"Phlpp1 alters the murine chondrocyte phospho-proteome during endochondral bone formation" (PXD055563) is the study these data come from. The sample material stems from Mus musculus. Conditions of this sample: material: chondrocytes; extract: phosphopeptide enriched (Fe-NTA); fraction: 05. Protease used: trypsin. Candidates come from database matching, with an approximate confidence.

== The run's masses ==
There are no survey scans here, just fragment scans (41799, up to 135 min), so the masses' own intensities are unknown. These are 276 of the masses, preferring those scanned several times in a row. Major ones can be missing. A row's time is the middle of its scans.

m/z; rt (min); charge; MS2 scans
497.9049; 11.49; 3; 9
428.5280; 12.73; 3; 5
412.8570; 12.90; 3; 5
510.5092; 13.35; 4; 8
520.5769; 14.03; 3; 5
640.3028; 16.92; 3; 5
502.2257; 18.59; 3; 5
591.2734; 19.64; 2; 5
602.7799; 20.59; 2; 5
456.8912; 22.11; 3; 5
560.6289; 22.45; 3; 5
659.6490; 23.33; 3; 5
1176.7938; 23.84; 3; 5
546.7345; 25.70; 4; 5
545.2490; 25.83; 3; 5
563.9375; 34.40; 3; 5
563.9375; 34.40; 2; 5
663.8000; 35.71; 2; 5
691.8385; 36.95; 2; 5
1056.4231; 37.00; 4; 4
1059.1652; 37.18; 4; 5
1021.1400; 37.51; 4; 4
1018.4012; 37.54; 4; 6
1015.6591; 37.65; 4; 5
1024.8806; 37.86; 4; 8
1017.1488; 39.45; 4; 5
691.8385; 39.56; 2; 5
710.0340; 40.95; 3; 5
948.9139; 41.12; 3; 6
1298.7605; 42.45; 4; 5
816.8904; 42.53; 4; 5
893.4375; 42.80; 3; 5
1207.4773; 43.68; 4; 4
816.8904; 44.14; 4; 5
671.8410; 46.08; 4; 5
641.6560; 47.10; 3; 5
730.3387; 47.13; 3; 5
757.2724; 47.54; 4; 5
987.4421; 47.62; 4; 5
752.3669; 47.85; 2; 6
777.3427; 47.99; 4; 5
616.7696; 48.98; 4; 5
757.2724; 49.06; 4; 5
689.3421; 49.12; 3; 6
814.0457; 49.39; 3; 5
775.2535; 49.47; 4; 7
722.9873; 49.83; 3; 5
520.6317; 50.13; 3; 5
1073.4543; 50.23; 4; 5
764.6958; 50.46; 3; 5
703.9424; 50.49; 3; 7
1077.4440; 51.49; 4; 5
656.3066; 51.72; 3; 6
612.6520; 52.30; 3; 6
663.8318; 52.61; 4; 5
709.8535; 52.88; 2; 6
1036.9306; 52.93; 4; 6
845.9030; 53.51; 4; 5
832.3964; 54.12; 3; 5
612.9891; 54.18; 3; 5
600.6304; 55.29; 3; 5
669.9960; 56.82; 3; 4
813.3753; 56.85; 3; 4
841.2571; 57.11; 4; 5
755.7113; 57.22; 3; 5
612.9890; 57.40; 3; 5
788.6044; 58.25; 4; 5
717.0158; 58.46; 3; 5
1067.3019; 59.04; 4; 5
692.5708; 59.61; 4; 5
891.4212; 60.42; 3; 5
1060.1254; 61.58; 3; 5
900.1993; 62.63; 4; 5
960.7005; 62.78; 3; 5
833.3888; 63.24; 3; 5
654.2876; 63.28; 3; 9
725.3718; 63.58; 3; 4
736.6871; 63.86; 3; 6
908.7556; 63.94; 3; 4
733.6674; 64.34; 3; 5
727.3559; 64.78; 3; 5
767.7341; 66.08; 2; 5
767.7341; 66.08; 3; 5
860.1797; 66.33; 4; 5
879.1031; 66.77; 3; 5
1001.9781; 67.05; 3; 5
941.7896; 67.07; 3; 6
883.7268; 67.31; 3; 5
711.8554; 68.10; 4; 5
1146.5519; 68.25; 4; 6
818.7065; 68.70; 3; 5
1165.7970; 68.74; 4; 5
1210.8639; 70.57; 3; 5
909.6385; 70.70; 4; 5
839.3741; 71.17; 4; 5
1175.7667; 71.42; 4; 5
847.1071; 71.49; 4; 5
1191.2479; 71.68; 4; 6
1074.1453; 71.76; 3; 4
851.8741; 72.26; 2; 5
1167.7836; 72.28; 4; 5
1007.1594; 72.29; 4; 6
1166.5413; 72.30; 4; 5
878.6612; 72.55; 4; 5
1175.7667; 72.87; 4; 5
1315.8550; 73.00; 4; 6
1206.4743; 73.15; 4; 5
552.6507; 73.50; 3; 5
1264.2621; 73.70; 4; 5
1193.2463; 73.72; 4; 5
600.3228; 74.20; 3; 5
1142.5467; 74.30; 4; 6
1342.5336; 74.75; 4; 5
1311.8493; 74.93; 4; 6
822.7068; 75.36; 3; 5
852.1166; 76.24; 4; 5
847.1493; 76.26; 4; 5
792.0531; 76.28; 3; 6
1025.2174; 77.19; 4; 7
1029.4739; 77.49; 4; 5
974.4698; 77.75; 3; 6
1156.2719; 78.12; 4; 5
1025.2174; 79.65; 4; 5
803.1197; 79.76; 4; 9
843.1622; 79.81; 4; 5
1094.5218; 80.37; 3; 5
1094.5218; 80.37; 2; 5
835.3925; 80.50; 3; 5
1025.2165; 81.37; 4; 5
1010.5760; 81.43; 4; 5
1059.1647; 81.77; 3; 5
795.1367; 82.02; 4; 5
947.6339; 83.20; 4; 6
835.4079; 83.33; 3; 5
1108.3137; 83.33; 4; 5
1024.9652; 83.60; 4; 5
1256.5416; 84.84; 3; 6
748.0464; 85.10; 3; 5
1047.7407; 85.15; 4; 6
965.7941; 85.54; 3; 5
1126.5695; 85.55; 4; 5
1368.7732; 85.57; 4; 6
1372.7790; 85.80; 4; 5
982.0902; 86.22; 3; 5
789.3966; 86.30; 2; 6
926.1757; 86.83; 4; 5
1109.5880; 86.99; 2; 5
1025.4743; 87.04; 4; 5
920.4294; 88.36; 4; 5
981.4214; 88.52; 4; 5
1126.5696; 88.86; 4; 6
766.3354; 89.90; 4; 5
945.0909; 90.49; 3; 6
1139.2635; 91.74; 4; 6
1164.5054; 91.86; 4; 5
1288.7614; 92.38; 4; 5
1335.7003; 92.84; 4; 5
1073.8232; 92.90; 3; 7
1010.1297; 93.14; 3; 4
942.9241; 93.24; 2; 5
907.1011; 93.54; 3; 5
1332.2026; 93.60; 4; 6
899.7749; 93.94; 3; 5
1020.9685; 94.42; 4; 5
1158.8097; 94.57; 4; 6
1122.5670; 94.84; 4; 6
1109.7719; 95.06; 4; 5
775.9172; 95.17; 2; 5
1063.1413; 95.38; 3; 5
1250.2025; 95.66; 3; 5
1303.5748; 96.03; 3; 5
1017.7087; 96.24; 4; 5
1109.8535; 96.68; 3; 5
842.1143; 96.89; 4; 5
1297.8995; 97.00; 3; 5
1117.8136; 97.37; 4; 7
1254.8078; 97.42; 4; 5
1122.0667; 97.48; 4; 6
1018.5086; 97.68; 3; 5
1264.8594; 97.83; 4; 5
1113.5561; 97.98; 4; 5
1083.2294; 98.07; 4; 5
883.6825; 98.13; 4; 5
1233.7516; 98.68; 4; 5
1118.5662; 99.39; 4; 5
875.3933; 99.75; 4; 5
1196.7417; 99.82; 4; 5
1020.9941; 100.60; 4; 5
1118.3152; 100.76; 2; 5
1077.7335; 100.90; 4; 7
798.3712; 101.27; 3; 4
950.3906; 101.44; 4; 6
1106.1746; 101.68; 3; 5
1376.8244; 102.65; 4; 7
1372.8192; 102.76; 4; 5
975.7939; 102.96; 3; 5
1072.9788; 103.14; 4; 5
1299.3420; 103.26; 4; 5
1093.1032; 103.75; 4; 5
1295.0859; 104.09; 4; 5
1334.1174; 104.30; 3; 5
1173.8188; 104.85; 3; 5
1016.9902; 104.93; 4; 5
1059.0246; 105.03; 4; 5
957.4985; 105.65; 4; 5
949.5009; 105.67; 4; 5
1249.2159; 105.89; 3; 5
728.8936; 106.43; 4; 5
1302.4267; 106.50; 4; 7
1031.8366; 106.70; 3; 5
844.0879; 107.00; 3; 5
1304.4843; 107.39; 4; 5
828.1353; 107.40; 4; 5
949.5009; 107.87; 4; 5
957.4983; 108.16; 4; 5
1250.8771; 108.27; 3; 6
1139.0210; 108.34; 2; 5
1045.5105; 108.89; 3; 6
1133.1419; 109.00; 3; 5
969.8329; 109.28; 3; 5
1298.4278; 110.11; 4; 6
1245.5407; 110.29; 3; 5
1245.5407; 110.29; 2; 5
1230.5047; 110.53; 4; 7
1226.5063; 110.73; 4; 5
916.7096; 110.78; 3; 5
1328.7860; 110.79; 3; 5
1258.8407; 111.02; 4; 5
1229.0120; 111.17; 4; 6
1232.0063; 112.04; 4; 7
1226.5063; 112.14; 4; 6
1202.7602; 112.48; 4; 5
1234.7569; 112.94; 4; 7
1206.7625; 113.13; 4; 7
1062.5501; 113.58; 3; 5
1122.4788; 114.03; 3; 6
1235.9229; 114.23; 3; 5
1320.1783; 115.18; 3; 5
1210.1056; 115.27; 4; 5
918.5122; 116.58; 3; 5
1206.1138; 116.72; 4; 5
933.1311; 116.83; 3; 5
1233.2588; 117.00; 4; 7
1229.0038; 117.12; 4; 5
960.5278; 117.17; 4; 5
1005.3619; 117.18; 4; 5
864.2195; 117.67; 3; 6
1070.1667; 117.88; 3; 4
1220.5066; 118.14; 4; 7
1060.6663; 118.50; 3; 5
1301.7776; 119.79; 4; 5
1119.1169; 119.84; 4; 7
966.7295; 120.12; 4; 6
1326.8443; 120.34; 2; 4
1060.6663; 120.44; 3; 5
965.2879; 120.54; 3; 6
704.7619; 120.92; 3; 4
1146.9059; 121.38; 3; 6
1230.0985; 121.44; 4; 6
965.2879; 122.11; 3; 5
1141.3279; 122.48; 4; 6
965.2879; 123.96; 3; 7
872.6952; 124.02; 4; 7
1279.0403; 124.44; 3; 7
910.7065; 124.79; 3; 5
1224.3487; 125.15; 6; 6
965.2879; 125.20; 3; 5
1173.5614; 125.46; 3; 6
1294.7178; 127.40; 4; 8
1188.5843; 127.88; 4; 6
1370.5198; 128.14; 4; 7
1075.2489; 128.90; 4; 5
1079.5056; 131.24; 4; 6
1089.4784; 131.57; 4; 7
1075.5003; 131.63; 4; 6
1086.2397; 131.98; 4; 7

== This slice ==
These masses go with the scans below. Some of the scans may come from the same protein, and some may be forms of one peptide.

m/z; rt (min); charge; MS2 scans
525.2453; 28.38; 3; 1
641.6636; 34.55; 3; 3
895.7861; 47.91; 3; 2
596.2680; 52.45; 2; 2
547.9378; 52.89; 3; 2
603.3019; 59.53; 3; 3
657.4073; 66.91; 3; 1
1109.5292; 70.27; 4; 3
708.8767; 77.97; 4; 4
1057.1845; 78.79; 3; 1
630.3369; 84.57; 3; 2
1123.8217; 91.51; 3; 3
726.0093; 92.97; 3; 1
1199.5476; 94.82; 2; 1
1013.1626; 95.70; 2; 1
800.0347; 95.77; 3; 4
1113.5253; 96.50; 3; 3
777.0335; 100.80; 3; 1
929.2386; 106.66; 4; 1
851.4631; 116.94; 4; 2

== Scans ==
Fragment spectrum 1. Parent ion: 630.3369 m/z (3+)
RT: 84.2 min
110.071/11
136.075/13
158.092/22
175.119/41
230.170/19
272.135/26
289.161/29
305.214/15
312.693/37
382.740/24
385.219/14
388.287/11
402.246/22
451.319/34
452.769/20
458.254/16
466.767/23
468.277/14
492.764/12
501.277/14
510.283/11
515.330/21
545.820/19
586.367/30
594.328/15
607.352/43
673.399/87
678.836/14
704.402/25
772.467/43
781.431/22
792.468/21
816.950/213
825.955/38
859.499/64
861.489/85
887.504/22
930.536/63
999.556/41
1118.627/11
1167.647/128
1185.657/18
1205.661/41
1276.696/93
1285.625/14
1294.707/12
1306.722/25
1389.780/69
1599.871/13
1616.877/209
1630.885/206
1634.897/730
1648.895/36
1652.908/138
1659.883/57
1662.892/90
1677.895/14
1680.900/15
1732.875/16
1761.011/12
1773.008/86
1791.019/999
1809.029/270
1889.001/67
Likeliest peptide: [+304.2071]-YRPAS[+79.9663]ASVSALIGGR (confident)
Protein: Crk protein (Crk, Q8JZR2)
Ion assignments:
1167.647	y13-H3PO4
1276.696	b10-H3PO4
673.399	y7
861.489	b5-H3PO4
1389.780	b11-H3PO4
1889.001	precursor
859.499	y9
930.536	y10
772.467	y8
607.352	b2-NH3
1205.661	b9-H3PO4
175.119	y1
999.556	y11-H3PO4
312.693	b2++
586.367	y6
289.161	y3
272.135	y3-NH3
704.402	b3-NH3
466.767	b6-H3PO4++
158.092	y1-NH3
402.246	y4
515.330	y5
792.468	b4
305.214	tag ion
468.277	b1
678.836	b10-H2O++
385.219	y4-NH3
1285.625	b9-H2O
136.075	Imm-Y
510.283	b7-H3PO4++
1118.627	b8-H3PO4

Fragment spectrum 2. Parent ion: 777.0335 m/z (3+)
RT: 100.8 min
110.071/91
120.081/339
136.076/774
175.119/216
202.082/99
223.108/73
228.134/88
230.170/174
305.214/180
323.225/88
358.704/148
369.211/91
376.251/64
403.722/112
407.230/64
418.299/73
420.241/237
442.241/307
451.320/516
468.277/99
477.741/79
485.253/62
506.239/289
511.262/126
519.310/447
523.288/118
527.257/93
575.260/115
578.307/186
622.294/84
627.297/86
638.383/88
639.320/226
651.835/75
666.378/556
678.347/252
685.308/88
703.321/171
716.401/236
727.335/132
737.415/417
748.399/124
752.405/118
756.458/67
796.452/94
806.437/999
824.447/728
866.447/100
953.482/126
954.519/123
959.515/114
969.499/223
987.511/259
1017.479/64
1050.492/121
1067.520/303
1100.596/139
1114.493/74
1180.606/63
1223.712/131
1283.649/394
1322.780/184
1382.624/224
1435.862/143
Likeliest peptide: [+304.2071]-DVFASYLNSNIQS[+79.9663]PSM[+15.9949]R (confident)
Protein: Zinc finger CCHC domain-containing protein 8 (Zcchc8, Q9CYA6)
Ion assignments:
806.437	b5-H2O
136.076	Imm-Y
824.447	b5
666.378	b3
519.310	b2
737.415	b4
1283.649	b9-H2O
120.081	Imm-F
442.241	y4-CH4SO
506.239	y4
987.511	b6
420.241	b1
969.499	b6-H2O
175.119	y1
305.214	tag ion
703.321	y6-H3PO4
1100.596	b7
575.260	y5-H3PO4
959.515	a6
202.082	internal NS
796.452	a5
638.383	a3
228.134	internal LN
1017.479	y9-H3PO4

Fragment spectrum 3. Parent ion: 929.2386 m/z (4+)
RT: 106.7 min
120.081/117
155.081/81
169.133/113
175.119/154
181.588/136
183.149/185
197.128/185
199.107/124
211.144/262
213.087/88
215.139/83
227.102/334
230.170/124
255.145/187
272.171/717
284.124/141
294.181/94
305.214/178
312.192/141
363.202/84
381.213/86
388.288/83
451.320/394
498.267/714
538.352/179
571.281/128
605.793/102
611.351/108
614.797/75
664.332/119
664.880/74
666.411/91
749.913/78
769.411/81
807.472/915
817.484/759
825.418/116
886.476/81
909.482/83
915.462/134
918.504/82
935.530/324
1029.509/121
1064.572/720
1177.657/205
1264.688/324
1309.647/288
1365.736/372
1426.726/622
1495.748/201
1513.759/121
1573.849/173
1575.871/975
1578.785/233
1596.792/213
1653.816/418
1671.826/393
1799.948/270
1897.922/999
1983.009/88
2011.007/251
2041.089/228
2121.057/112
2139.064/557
Likeliest peptide: [+304.2071]-SS[+79.9663]VRTPESVVSTGPELQPLTSIEQPVIPEPR (tentative); alternatively [+304.2071]-SSVRT[+79.9663]PESVVSTGPELQPLTSIEQPVIPEPR (doubtful); alternatively [+304.2071]-S[+79.9663]SVRTPESVVSTGPELQPLTSIEQPVIPEPR (doubtful)
Protein: Mediator of DNA damage checkpoint protein 1 (Mdc1, Q5PSV9)
Ion assignments, assuming the first:
1897.922	b15
1575.871	y14
807.472	y7
817.484	b5-H3PO4
1064.572	y9
272.171	y2
498.267	y4
1426.726	b10
2139.064	b17
1653.816	b13-H2O
1671.826	b13
1365.736	y12
227.102	internal PE
1264.688	y11
935.530	y8
1309.647	b9-H2O
1799.948	b15-H3PO4
211.144	internal PL
2011.007	b16
2041.089	b17-H3PO4
1596.792	b12-H2O
1177.657	y10
1495.748	b11-H2O
255.145	y2-NH3
183.149	internal PL-CO
197.128	internal PV
305.214	tag ion
1573.849	b13-H3PO4
175.119	y1
312.192	internal PLT
284.124	internal GPE
915.462	b5
571.281	b7++
199.107	internal TP
1513.759	b11
664.332	b9++
169.133	internal PV-CO
2121.057	b17-H2O
611.351	y5
605.793	b8-H2O++
294.181	internal PLT-H2O
1983.009	a16
215.139	internal LT
918.504	y8-NH3
155.081	internal GP
614.797	b8++
664.880	b10-H3PO4++

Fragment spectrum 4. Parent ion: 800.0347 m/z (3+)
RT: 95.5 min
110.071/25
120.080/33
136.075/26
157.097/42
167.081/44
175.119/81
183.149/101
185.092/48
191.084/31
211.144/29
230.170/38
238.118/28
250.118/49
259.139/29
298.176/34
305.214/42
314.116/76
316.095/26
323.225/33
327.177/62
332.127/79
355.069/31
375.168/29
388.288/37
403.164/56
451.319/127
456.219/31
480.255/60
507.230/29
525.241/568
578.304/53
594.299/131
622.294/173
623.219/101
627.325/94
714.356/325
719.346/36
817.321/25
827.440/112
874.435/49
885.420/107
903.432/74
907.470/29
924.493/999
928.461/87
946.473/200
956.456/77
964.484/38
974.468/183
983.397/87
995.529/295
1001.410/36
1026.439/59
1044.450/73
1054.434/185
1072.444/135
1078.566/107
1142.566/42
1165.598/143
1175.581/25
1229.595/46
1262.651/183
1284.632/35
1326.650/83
Likeliest peptide: [+42.0106]-AGRES[+79.9663]PPPSAPSM[+15.9949]APISFGFTR (confident)
Protein: G-patch domain and KOW motifs-containing protein (Gpkow, Q56A08)
Ion assignments:
924.493	y8
525.241	b5-H3PO4
714.356	y6
995.529	y9
1054.434	b10-H2O
974.468	b10-H3PO4
1262.651	y12-CH4SO
622.294	b6-H3PO4
1165.598	y11-CH4SO
1072.444	b10
827.440	y7
1078.566	y10-CH4SO
183.149	internal PI-CO
623.219	b5
627.325	y5
983.397	b9-H2O
1326.650	y12
175.119	y1
332.127	internal PSM[+15.9949]
314.116	internal PSM[+15.9949]-H2O
903.432	b9-H3PO4
1044.450	a10
327.177	b3
480.255	y4
403.164	internal APSM[+15.9949]
185.092	internal PS
1229.595	y11
167.081	internal PS-H2O
157.097	internal PS-CO
1142.566	y10
1001.410	b9
719.346	b7-H3PO4
298.176	internal PIS
120.080	Imm-F
456.219	b4
211.144	internal PI
259.139	y2-NH3
907.470	y8-NH3
817.321	b7

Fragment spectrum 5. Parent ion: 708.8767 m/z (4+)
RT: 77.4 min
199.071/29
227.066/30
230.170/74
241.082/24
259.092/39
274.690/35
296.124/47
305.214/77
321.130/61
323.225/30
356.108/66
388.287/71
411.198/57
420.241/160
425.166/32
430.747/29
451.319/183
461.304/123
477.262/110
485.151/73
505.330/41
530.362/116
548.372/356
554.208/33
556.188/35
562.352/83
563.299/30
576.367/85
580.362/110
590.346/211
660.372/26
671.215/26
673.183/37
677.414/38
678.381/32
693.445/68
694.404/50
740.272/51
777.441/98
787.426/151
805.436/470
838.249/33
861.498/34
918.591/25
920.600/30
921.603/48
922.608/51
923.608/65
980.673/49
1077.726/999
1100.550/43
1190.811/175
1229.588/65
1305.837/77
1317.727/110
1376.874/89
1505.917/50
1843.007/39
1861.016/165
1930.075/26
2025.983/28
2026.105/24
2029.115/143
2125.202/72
Likeliest peptide: [+304.2071]-N[+0.9840]GLS[+79.9663]QPSEEEADIPK[+304.2071]PK[+304.2071] (fairly confident)
Protein: Nucleolar RNA helicase 2 (Ddx21, Q9JIK5)
Ion assignments:
1077.726	y4
548.372	y2
590.346	b3
451.319	y1
1190.811	y5
420.241	b1
787.426	b5-H3PO4
530.362	y2-H2O
477.262	b2
1376.874	y7
562.352	a3
305.214	tag ion
1305.837	y6
1229.588	b9-H3PO4
1505.917	y8
980.673	y3
1100.550	b8-H3PO4
259.092	internal EE
274.690	y2++
1930.075	y12-H2O
241.082	internal EE-H2O

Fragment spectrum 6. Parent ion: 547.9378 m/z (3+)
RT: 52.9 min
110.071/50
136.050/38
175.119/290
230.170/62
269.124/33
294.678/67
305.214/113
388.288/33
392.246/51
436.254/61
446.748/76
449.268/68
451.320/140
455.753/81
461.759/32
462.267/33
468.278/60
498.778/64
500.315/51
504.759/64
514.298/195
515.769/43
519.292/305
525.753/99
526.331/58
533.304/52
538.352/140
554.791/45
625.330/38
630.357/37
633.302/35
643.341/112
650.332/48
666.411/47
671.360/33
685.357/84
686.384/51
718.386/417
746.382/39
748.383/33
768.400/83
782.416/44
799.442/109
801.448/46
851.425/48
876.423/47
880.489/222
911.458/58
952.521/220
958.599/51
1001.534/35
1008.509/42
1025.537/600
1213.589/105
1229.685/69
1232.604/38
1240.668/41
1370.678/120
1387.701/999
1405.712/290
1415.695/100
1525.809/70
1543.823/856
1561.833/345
Likeliest peptide: [+304.2071]-MT[+79.9663]PEREPLER (confident)
Protein: Mediator of DNA damage checkpoint protein 1 (Mdc1, Q5PSV9)
Ion assignments:
1025.537	y8
519.292	b2-H3PO4
175.119	y1
514.298	y4
305.214	tag ion
643.341	y5
799.442	y6
685.357	b9-H3PO4++
504.759	y8-NH3++
436.254	b1
911.458	y7-NH3
554.791	y9-H3PO4++
782.416	y6-NH3
515.769	b6-H3PO4++
1008.509	y8-NH3
1240.668	b8-H3PO4
625.330	y5-H2O

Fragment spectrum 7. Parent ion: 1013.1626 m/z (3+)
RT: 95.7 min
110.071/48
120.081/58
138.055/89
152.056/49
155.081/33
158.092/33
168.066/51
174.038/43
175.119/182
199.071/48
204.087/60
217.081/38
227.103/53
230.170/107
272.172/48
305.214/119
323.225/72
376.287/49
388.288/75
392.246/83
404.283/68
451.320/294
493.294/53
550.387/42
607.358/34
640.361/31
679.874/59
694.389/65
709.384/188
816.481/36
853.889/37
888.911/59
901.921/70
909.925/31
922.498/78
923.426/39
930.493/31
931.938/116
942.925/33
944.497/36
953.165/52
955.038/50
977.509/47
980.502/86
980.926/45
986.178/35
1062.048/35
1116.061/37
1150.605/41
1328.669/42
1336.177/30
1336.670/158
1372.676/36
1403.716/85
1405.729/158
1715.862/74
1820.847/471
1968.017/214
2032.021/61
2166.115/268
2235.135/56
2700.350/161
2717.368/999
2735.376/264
Likeliest peptide: [+304.2071]-STFS[+79.9663]PTPRPEM[+15.9949]PGTVEVESTFLAR at M+1 (leaning); alternatively [+304.2071]-STFSPT[+79.9663]PRPEM[+15.9949]PGTVEVESTFLAR at M+1 (doubtful)
Protein: PHD finger protein 3 (Phf3, B2RQG2)
Ion assignments, assuming the first:
2166.115	y20-CH4SO
1968.017	y18-CH4SO
709.384	b4-H3PO4
175.119	y1
1405.729	y13
305.214	tag ion
392.246	b1
922.498	y8
694.389	y6
2032.021	y18
120.081	Imm-F
493.294	b2
1150.605	y10
607.358	y5
158.092	y1-NH3
640.361	b3

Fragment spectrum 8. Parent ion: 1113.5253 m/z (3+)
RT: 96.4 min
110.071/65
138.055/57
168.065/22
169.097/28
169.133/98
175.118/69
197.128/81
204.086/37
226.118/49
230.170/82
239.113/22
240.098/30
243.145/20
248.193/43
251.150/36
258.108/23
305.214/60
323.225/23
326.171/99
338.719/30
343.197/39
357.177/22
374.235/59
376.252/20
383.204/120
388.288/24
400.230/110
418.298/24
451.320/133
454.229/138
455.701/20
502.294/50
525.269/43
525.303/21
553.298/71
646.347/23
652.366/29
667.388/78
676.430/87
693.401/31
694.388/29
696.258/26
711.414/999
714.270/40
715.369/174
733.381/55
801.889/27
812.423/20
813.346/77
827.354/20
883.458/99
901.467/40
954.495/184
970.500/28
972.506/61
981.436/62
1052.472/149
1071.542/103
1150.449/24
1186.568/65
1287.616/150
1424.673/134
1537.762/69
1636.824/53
Likeliest peptide: [+304.2071]-S[+79.9663]QSGS[+79.9663]PAAPVEQVVIHTDTSGDPTLPQR (fairly confident); alternatively [+304.2071]-SQS[+79.9663]GS[+79.9663]PAAPVEQVVIHTDTSGDPTLPQR (doubtful)
Protein: Mediator of DNA damage checkpoint protein 1 (Mdc1, Q5PSV9)
Ion assignments, assuming the first:
711.414	y6
1287.616	y12
1052.472	b8-H3PO4
454.229	internal PVEQ
1424.673	y13
383.204	y3-NH3
400.230	y3
1071.542	y10
326.171	internal PVE
883.458	y8
169.133	internal PV-CO
197.128	internal PV
813.346	b5-H3PO4
553.298	internal PVEQV
1537.762	y14
175.118	y1
1186.568	y11
110.071	Imm-H
981.436	b7-H3PO4
305.214	tag ion
1636.824	y15
502.294	b2-H3PO4
226.118	internal PQ
251.150	internal IH
693.401	y6-H2O
240.098	internal EQ-H2O
694.388	y6-NH3
652.366	internal PVEQVV
970.500	y9
169.097	internal PA
1150.449	b8
258.108	internal EQ
646.347	b4-H3PO4
357.177	internal VEQ
239.113	internal HT

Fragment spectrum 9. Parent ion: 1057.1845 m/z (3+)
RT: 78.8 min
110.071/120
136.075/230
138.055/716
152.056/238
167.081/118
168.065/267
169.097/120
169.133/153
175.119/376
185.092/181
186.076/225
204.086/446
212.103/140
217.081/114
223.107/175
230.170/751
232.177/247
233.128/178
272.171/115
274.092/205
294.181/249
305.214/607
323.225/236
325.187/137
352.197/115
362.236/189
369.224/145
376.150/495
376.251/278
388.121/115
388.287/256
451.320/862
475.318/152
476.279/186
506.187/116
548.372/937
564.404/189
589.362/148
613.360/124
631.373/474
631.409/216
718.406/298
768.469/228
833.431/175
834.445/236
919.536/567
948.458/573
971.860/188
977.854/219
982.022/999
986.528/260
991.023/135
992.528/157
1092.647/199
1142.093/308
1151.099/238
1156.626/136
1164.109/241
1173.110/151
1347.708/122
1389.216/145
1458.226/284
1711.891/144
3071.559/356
Likeliest peptide: [+304.2071]-GNLEDDSY[+79.9663]STK[+304.2071]DSGETSMLK[+304.2071] (tentative); alternatively [+304.2071]-GNLEDDS[+79.9663]YSTK[+304.2071]DSGETSMLK[+304.2071] (doubtful); alternatively [+304.2071]-GNLEDDSYS[+79.9663]TK[+304.2071]DSGETSMLK[+304.2071] (doubtful)
Protein: STEAP1 protein (Steap1, Q9CWR7), if the peptide is right
Ion assignments, assuming the first:
451.320	y1
305.214	tag ion
948.458	b6
718.406	b4
136.075	Imm-Y
564.404	y2
362.236	b1
476.279	b2
833.431	b5
589.362	b3
1156.626	y8

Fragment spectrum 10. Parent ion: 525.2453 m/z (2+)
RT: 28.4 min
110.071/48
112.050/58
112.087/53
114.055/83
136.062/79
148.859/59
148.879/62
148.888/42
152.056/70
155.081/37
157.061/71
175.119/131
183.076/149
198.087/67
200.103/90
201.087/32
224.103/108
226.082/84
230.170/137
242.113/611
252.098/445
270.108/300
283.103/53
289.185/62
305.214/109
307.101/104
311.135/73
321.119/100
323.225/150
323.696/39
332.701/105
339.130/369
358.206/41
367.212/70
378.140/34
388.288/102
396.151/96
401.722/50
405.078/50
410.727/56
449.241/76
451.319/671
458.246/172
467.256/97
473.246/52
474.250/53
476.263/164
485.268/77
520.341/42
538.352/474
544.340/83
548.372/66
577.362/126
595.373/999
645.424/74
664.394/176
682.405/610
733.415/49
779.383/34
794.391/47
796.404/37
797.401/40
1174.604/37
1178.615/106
Likeliest peptide: [+42.0106]-ASS[+79.9663]SGSK[+304.2071] (doubtful); alternatively [+42.0106]-AS[+79.9663]SSGSK[+304.2071] (doubtful); alternatively [+42.0106]-ASSS[+79.9663]GSK[+304.2071] (doubtful)
Protein: Casein kinase I isoform alpha (Csnk1a1, Q8BK63)
Ion assignments, assuming the first:
595.373	y3
451.319	y1
682.405	y4
538.352	y2
270.108	b3-H3PO4
664.394	y4-H2O
183.076	b2-H2O
577.362	y3-H2O
305.214	tag ion
332.701	y4-H2O++
114.055	b1
520.341	y2-H2O
201.087	b2

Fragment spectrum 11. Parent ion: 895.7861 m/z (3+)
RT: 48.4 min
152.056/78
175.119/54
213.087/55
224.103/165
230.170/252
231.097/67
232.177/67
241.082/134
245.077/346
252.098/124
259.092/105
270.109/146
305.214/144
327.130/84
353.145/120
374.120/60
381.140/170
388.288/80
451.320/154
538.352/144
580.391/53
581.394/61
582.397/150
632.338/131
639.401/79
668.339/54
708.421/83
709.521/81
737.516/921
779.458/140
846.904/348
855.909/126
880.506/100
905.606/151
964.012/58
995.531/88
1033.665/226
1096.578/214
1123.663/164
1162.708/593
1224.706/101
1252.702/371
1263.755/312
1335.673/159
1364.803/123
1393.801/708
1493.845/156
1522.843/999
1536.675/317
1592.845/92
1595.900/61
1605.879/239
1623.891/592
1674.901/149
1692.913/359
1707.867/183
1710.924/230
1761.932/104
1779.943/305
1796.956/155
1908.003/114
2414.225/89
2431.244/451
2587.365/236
Likeliest peptide: [+304.2071]-K[+304.2071]QEEEPQDDTAS[+79.9663]TSK[+304.2071] (confident)
Protein: Nucleolar RNA helicase 2 (Ddx21, Q9JIK5)
Ion assignments:
737.516	b1
1252.702	b5
1707.867	b9
1123.663	b4
1335.673	y10-H3PO4
451.320	y1
538.352	y2
305.214	tag ion
779.458	y5-H3PO4
1224.706	a5
880.506	y6-H3PO4
1592.845	b8
995.531	y7-H3PO4
708.421	y4-H3PO4
709.521	a1
639.401	y3
668.339	y10-H3PO4++

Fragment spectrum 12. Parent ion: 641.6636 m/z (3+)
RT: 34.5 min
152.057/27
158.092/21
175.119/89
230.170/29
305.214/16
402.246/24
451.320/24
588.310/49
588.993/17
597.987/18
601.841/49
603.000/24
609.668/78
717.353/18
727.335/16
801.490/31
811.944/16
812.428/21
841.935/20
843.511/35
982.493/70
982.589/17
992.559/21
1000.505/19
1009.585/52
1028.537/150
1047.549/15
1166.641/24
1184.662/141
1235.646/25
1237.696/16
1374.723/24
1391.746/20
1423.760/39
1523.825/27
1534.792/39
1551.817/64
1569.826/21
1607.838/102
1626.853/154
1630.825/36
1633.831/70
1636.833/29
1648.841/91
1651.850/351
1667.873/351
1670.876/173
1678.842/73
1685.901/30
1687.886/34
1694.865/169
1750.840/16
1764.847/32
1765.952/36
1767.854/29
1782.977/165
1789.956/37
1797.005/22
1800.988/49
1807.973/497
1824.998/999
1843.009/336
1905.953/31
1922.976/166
Likeliest peptide: [+304.2071]-ERPRPS[+79.9663]VEGEQVR (fairly confident)
Protein: U3 small nucleolar RNA-associated protein 14 homolog A (Utp14a, Q640M1)
Ion assignments:
1922.976	precursor
175.119	y1
982.493	y9-H3PO4
1551.817	b11-H3PO4
1009.585	b6-H3PO4
588.310	y5
1423.760	b10-H3PO4
843.511	b4
1235.646	y11-H3PO4
402.246	y3
158.092	y1-NH3
1391.746	y12-H3PO4
717.353	y6
1237.696	b8-H3PO4
305.214	tag ion

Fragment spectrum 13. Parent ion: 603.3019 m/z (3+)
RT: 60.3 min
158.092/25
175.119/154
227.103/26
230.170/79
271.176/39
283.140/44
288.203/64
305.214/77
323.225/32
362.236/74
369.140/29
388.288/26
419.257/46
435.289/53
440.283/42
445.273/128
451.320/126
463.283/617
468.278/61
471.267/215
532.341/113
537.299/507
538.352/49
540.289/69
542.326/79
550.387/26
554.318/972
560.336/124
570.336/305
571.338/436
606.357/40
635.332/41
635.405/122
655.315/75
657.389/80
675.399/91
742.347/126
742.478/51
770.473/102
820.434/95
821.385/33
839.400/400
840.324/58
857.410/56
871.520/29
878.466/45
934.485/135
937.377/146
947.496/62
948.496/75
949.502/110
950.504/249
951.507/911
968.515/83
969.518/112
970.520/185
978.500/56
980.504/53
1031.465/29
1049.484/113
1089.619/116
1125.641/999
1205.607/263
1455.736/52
Likeliest peptide: [+304.2071]-GTPPLTPSDS[+79.9663]PQAR (confident)
Protein: Zinc finger CCHC domain-containing protein 8 (Zcchc8, Q9CYA6)
Ion assignments:
463.283	b2
839.400	y8-H3PO4
471.267	y4
175.119	y1
937.377	y8
445.273	b2-H2O
742.347	y7-H3PO4
560.336	b3
532.341	a3
770.473	b5
657.389	b4
542.326	b3-H2O
305.214	tag ion
655.315	y6-H3PO4
362.236	b1
540.289	y5-H3PO4
840.324	y7
435.289	a2
742.478	a5
871.520	b6
158.092	y1-NH3

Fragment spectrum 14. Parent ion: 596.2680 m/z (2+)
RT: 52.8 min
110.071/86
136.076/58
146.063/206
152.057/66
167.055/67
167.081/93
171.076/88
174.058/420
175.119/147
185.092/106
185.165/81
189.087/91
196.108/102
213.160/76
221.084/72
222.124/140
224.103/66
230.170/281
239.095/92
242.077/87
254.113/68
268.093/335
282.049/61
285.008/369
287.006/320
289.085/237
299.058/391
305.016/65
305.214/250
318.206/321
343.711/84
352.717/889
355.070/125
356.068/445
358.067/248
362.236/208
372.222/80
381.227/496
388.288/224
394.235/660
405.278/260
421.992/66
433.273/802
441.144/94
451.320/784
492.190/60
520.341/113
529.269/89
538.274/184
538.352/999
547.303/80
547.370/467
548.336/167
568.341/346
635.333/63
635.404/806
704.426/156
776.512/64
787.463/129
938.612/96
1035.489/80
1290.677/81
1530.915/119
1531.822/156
Likeliest peptide: [+42.0106]-MDTS[+79.9663]PSK[+304.2071] (confident)
Protein: Solute carrier family 35 member G2 (Slc35g2, D3YVE8)
Ion assignments:
538.352	y2
352.717	y4-H3PO4++
635.404	y3
451.320	y1
174.058	b1
305.214	tag ion
289.085	b2
146.063	a1
704.426	y4-H3PO4
520.341	y2-H2O

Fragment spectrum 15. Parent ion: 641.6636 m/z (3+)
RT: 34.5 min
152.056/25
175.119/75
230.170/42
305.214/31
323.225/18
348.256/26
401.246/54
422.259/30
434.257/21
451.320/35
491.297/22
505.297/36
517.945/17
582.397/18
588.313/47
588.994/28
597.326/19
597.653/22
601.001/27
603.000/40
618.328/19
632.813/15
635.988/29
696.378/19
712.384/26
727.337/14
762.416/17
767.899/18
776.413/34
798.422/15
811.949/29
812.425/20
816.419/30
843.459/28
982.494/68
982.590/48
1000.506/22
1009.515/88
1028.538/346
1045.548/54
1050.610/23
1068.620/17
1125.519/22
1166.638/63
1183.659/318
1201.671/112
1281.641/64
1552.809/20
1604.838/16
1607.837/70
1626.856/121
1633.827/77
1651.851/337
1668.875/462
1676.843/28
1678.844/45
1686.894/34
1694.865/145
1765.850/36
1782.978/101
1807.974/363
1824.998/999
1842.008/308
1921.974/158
Likeliest peptide: [+304.2071]-ERPRPS[+79.9663]VEGEQVR (fairly confident)
Protein: U3 small nucleolar RNA-associated protein 14 homolog A (Utp14a, Q640M1)
Ion assignments:
175.119	y1
982.494	y9-H3PO4
588.313	y5
505.297	b6-H3PO4++
776.413	b11-H3PO4++
305.214	tag ion
422.259	b4++
816.419	y7
635.988	precursor-NH3+++
712.384	b10-H3PO4++
434.257	b1
618.328	y11-H3PO4++
696.378	y12-H3PO4++

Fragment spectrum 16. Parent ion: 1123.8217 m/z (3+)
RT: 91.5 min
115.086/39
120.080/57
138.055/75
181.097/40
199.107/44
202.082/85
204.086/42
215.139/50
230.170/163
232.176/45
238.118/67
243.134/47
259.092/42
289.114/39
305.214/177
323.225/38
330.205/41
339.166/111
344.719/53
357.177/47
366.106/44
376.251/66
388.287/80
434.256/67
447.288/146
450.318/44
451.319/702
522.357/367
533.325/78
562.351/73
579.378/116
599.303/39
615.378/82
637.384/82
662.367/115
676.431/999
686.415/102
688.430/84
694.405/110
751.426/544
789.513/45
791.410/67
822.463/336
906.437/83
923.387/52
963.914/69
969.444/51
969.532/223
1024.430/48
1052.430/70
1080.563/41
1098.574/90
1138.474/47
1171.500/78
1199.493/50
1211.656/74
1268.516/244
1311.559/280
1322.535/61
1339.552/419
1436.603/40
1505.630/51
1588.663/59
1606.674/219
Likeliest peptide: [+304.2071]-VEEEDTGDPFGFDSDDESLPVS[+79.9663]S[+79.9663]K[+304.2071] (doubtful); alternatively [+304.2071]-VEEEDT[+79.9663]GDPFGFDSDDESLPVSS[+79.9663]K[+304.2071] (doubtful); alternatively [+304.2071]-VEEEDT[+79.9663]GDPFGFDSDDES[+79.9663]LPVSSK[+304.2071] (doubtful); alternatively [+304.2071]-VEEEDTGDPFGFDS[+79.9663]DDESLPVSS[+79.9663]K[+304.2071] (doubtful)
Protein: Wings apart-like protein homolog (Wapl, Q65Z40), if the peptide is right
Ion assignments, assuming the first:
451.319	y1
305.214	tag ion
662.367	b3
906.437	b5
533.325	b2
791.410	b4
120.080	Imm-F

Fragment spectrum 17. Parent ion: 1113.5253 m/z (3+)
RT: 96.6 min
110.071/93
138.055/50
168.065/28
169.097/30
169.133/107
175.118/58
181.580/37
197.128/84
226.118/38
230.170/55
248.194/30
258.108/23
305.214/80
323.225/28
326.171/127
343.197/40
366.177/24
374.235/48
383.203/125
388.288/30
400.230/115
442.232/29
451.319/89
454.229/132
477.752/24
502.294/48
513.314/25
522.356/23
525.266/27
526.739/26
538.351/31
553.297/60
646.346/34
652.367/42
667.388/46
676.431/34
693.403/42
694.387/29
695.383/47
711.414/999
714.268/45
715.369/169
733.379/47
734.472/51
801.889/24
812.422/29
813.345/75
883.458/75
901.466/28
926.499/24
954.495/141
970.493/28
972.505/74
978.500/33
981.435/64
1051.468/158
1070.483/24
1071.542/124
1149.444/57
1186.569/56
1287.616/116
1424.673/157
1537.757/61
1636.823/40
Same precursor as scan 8 and at about the same time. The peaks in common include that scan's y8, y9, y10, y11, y12, y13, y14 and y15.
Likeliest peptide: [+304.2071]-S[+79.9663]QSGS[+79.9663]PAAPVEQVVIHTDTSGDPTLPQR (fairly confident); alternatively [+304.2071]-SQS[+79.9663]GS[+79.9663]PAAPVEQVVIHTDTSGDPTLPQR (doubtful)
Protein: Mediator of DNA damage checkpoint protein 1 (Mdc1, Q5PSV9)
Ion assignments, assuming the first:
711.414	y6
1424.673	y13
454.229	internal PVEQ
326.171	internal PVE
383.203	y3-NH3
1071.542	y10
1287.616	y12
400.230	y3
169.133	internal PV-CO
110.071	Imm-H
197.128	internal PV
305.214	tag ion
813.345	b5-H3PO4
883.458	y8
981.435	b7-H3PO4
1537.757	y14
553.297	internal PVEQV
175.118	y1
1186.569	y11
502.294	b2-H3PO4
693.403	y6-H2O
652.367	internal PVEQVV
1636.823	y15
226.118	internal PQ
646.346	b4-H3PO4
169.097	internal PA
694.387	y6-NH3
442.232	y8++
970.493	y9
513.314	y4
258.108	internal EQ

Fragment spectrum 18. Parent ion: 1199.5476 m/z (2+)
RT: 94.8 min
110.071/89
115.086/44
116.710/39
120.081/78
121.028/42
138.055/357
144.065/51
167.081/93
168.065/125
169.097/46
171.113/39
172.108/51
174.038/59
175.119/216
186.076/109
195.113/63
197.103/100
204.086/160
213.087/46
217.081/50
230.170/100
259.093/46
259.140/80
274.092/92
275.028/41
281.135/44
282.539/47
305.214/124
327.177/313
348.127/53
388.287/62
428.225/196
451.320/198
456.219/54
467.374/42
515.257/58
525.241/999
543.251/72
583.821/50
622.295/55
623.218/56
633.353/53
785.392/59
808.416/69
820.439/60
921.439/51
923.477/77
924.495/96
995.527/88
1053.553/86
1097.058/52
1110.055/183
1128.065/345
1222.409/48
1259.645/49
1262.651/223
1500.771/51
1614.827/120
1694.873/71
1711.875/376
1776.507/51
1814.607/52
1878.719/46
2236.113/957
The same neutral mass as scan 4, in a different charge state. A modification may sit on another residue here, which would move the fragments between the two sites. The peaks in common include scan 4's b3, b4, y1, y8 and y9.
Likeliest peptide: [+42.0106]-AGRESPPPSAPS[+79.9663]M[+15.9949]APISFGFTR (tentative); alternatively [+42.0106]-AGRES[+79.9663]PPPSAPSM[+15.9949]APISFGFTR (doubtful)
Protein: G-patch domain and KOW motifs-containing protein (Gpkow, Q56A08)
Ion assignments, assuming the first:
525.241	b5-H2O
327.177	b3
175.119	y1
428.225	a4
924.495	y8
995.527	y9
259.140	y2-NH3
120.081	Imm-F
543.251	b5
515.257	a5
622.295	b6-H2O
456.219	b4
921.439	b9

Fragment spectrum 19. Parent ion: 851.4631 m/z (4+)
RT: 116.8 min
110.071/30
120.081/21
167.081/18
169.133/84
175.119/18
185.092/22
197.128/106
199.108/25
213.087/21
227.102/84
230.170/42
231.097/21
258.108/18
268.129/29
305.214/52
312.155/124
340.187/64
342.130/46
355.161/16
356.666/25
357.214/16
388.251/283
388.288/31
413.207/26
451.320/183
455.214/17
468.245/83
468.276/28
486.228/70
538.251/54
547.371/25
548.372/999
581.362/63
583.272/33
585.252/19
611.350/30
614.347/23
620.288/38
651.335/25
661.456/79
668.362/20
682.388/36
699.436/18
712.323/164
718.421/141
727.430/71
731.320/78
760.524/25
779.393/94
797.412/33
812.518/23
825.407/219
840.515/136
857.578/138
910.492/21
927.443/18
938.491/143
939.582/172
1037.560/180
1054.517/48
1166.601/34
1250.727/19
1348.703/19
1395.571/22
Likeliest peptide: [+304.2071]-T[+79.9663]PELIVPVDPELQPSTSTEQPVIPK[+304.2071] (confident)
Protein: Mediator of DNA damage checkpoint protein 1 (Mdc1, Q5PSV9)
Ion assignments:
548.372	y2
825.407	b4
451.320	y1
1037.560	b6
939.582	b6-H3PO4
712.323	b3
938.491	b5
857.578	y5
840.515	b5-H3PO4
312.155	internal PVD
197.128	internal VP
169.133	internal VP-CO
227.102	internal PE
468.245	internal PELQ
661.456	y3
727.430	b4-H3PO4
486.228	b1
340.187	internal PEL
538.251	internal PVDPE
305.214	tag ion
342.130	internal DPE
797.412	a4
199.108	internal PE-CO
651.335	internal PVDPEL
760.524	y4
614.347	b3-H3PO4
185.092	internal PS
213.087	internal DP
910.492	a5
231.097	internal TE
1348.703	b9
1250.727	b9-H3PO4
258.108	internal EQ
167.081	internal PS-H2O
455.214	internal DPEL
355.161	internal EQP

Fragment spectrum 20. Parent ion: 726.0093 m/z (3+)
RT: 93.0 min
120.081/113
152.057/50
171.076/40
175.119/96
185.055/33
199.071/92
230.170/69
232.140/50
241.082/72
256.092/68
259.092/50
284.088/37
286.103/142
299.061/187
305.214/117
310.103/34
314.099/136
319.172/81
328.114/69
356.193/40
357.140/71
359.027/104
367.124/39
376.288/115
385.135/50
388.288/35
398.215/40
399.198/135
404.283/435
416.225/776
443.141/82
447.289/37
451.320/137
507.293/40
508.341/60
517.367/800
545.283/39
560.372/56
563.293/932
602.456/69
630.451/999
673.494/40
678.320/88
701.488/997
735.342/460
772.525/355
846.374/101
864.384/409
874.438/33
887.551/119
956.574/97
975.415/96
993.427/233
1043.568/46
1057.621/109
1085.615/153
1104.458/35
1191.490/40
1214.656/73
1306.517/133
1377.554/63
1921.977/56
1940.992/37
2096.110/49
Likeliest peptide: [+304.2071]-VLLAADS[+79.9663]EEEGDFPSGR (confident)
Protein: Mediator of DNA damage checkpoint protein 1 (Mdc1, Q5PSV9)
Ion assignments:
630.451	b3
701.488	b4
563.293	y5
517.367	b2
416.225	y4
735.342	y7
404.283	b1
864.384	y8
772.525	b5
993.427	y9
1085.615	b8-H3PO4
399.198	y4-NH3
1306.517	y12-H3PO4
887.551	b6
305.214	tag ion
376.288	a1
120.081	Imm-F
846.374	y8-H2O
956.574	b7-H3PO4
175.119	y1
975.415	y9-H2O
678.320	y6
319.172	y3
1214.656	b9-H3PO4
241.082	internal EE-H2O
602.456	a3
1377.554	y13-H3PO4
232.140	y2
259.092	internal EE
1191.490	y11-H3PO4
398.215	y4-H2O
673.494	a4
545.283	y5-H2O
1104.458	y10-H2O

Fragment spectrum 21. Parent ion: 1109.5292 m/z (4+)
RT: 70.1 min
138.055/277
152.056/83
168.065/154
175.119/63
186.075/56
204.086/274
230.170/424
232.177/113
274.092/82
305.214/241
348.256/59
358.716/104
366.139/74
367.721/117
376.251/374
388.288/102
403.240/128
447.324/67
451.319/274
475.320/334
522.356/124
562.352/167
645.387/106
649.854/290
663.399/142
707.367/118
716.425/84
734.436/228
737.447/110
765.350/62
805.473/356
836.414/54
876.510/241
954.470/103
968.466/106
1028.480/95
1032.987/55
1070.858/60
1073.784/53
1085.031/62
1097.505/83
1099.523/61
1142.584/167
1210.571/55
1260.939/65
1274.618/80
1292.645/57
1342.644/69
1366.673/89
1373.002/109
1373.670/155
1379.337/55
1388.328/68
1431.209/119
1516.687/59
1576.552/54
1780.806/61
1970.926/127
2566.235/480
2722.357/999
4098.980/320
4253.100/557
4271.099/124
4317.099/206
Likeliest peptide: [+304.2071]-AVSTAAAM[+15.9949]SSSSSSS[+79.9663]PK[+304.2071]EETYEEDREFESQAK[+304.2071] (doubtful); alternatively [+304.2071]-AVSTAAAM[+15.9949]S[+79.9663]SSSSSSPK[+304.2071]EETYEEDREFESQAK[+304.2071] (doubtful); alternatively [+304.2071]-AVSTAAAM[+15.9949]SS[+79.9663]SSSSSPK[+304.2071]EETYEEDREFESQAK[+304.2071] (doubtful); alternatively [+304.2071]-AVSTAAAM[+15.9949]SSS[+79.9663]SSSSPK[+304.2071]EETYEEDREFESQAK[+304.2071] (doubtful)
Protein: RRM domain-containing protein (Hnrnpll, Q3UXJ3), if the peptide is right
Ion assignments, assuming the first:
376.251	b1
805.473	b6
475.320	b2
649.854	y8++
451.319	y1
305.214	tag ion
876.510	b7
734.436	b5
562.352	b3
663.399	b4
522.356	y2
707.367	y9++
737.447	y4
968.466	y13++
645.387	b4-H2O
716.425	b5-H2O
1097.505	y15++
447.324	a2
1085.031	precursor-H3PO4++++
348.256	a1
1032.987	y14++
836.414	y11++

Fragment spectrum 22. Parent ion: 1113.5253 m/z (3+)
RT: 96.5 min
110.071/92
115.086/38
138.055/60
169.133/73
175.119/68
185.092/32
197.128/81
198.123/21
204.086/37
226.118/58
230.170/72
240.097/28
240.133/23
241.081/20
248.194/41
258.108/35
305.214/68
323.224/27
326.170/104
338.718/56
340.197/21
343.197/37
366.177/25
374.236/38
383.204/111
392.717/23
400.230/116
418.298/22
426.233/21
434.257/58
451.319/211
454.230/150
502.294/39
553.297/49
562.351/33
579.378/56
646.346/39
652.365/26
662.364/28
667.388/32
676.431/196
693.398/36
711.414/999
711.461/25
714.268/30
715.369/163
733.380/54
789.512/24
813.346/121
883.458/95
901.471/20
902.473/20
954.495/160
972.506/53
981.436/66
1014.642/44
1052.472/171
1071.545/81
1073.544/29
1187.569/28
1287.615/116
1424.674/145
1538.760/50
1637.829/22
The same precursor as scan 8 and at about the same time. Shared peaks include scan 8's y1, y3, y6, y8, y10, y12 and y13.
Likeliest peptide: [+304.2071]-S[+79.9663]QSGS[+79.9663]PAAPVEQVVIHTDTSGDPTLPQR (leaning); alternatively [+304.2071]-SQS[+79.9663]GS[+79.9663]PAAPVEQVVIHTDTSGDPTLPQR (doubtful)
Protein: Mediator of DNA damage checkpoint protein 1 (Mdc1, Q5PSV9)
Ion assignments, assuming the first:
711.414	y6
1052.472	b8-H3PO4
454.230	internal PVEQ
1424.674	y13
813.346	b5-H3PO4
400.230	y3
1287.615	y12
383.204	y3-NH3
326.170	internal PVE
883.458	y8
110.071	Imm-H
197.128	internal PV
1071.545	y10
169.133	internal PV-CO
305.214	tag ion
175.119	y1
981.436	b7-H3PO4
226.118	internal PQ
553.297	internal PVEQV
646.346	b4-H3PO4
502.294	b2-H3PO4
693.398	y6-H2O
258.108	internal EQ
240.097	internal EQ-H2O
652.365	internal PVEQVV
240.133	internal PAA
198.123	internal PQ-CO

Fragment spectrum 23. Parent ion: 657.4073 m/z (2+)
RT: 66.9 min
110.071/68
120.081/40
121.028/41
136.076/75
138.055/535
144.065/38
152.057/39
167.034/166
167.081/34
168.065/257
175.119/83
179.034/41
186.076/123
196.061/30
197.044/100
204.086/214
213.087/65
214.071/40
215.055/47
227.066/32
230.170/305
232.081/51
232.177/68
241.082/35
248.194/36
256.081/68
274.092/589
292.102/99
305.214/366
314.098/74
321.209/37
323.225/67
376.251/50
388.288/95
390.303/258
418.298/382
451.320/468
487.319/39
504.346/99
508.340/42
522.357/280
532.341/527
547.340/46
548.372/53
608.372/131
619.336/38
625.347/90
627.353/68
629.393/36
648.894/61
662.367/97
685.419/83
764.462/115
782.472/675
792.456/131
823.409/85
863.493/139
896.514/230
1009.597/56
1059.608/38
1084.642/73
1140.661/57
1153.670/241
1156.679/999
Likeliest peptide: [+304.2071]-AVGPSFK[+304.2071] (leaning)
Protein: Ectonucleotide pyrophosphatase/phosphodiesterase family member 7 (Enpp7, Q3TIW9), if the peptide is right
Ion assignments:
782.472	y4
532.341	b3
451.320	y1
305.214	tag ion
863.493	b6
764.462	y4-H2O
504.346	a3
685.419	y3
648.894	precursor-NH3++
376.251	b1
120.081	Imm-F
629.393	b4

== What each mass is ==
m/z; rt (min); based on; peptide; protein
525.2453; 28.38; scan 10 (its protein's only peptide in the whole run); [+42.0106]-ASS[+79.9663]SGSK[+304.2071] (site uncertain); Csnk1a1 (rests on one peptide)
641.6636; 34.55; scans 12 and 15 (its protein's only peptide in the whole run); [+304.2071]-ERPRPS[+79.9663]VEGEQVR; Utp14a (rests on one peptide)
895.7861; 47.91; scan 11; [+304.2071]-K[+304.2071]QEEEPQDDTAS[+79.9663]TSK[+304.2071]; Ddx21
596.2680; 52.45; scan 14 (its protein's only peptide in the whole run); [+42.0106]-MDTS[+79.9663]PSK[+304.2071]; Slc35g2 (rests on one peptide)
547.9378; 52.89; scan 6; [+304.2071]-MT[+79.9663]PEREPLER; Mdc1
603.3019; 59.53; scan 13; [+304.2071]-GTPPLTPSDS[+79.9663]PQAR; Zcchc8
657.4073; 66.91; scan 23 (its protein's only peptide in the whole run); [+304.2071]-AVGPSFK[+304.2071] (uncertain); Enpp7, if the peptide is right (rests on one peptide)
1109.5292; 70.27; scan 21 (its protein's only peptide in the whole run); [+304.2071]-AVSTAAAM[+15.9949]SSSSSSS[+79.9663]PK[+304.2071]EETYEEDREFESQAK[+304.2071] (only a guess); Hnrnpll, if the peptide is right (rests on one peptide)
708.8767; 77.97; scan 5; [+304.2071]-N[+0.9840]GLS[+79.9663]QPSEEEADIPK[+304.2071]PK[+304.2071]; Ddx21
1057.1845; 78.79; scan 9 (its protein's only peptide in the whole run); [+304.2071]-GNLEDDSY[+79.9663]STK[+304.2071]DSGETSMLK[+304.2071] (only a guess); Steap1, if the peptide is right (rests on one peptide)
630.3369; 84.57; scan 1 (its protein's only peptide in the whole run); [+304.2071]-YRPAS[+79.9663]ASVSALIGGR; Crk (rests on one peptide)
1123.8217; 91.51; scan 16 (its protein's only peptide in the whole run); [+304.2071]-VEEEDTGDPFGFDSDDESLPVS[+79.9663]S[+79.9663]K[+304.2071] (only a guess); Wapl, if the peptide is right (rests on one peptide)
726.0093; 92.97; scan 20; [+304.2071]-VLLAADS[+79.9663]EEEGDFPSGR; Mdc1
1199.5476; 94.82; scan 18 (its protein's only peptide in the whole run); [+42.0106]-AGRESPPPSAPS[+79.9663]M[+15.9949]APISFGFTR (site uncertain); Gpkow (rests on one peptide)
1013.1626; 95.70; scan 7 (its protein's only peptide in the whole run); [+304.2071]-STFS[+79.9663]PTPRPEM[+15.9949]PGTVEVESTFLAR at M+1 (site uncertain); Phf3 (rests on one peptide)
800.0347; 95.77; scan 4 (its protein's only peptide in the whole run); [+42.0106]-AGRES[+79.9663]PPPSAPSM[+15.9949]APISFGFTR; Gpkow (rests on one peptide)
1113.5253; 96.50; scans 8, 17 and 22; [+304.2071]-S[+79.9663]QSGS[+79.9663]PAAPVEQVVIHTDTSGDPTLPQR (site uncertain); Mdc1
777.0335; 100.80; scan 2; [+304.2071]-DVFASYLNSNIQS[+79.9663]PSM[+15.9949]R; Zcchc8
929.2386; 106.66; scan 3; [+304.2071]-SS[+79.9663]VRTPESVVSTGPELQPLTSIEQPVIPEPR (site uncertain); Mdc1
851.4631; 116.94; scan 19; [+304.2071]-T[+79.9663]PELIVPVDPELQPSTSTEQPVIPK[+304.2071]; Mdc1

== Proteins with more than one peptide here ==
- Scans 2 and 13: 2 peptides of Zinc finger CCHC domain-containing protein 8 (Zcchc8, Q9CYA6). These scans cover residues 399-415 and 494-507 of its 709 residues.
- Scans 3, 6, 8, 17, 19, 20 and 22: 5 peptides of Mediator of DNA damage checkpoint protein 1 (Mdc1, Q5PSV9). These scans cover residues 162-178, 591-618, 781-790, 1056-1080 and 1169-1199 of its 1707 residues.
- Scans 5 and 11: 2 peptides of Nucleolar RNA helicase 2 (Ddx21, Q9JIK5). These scans cover residues 78-92 and 149-165 of its 851 residues.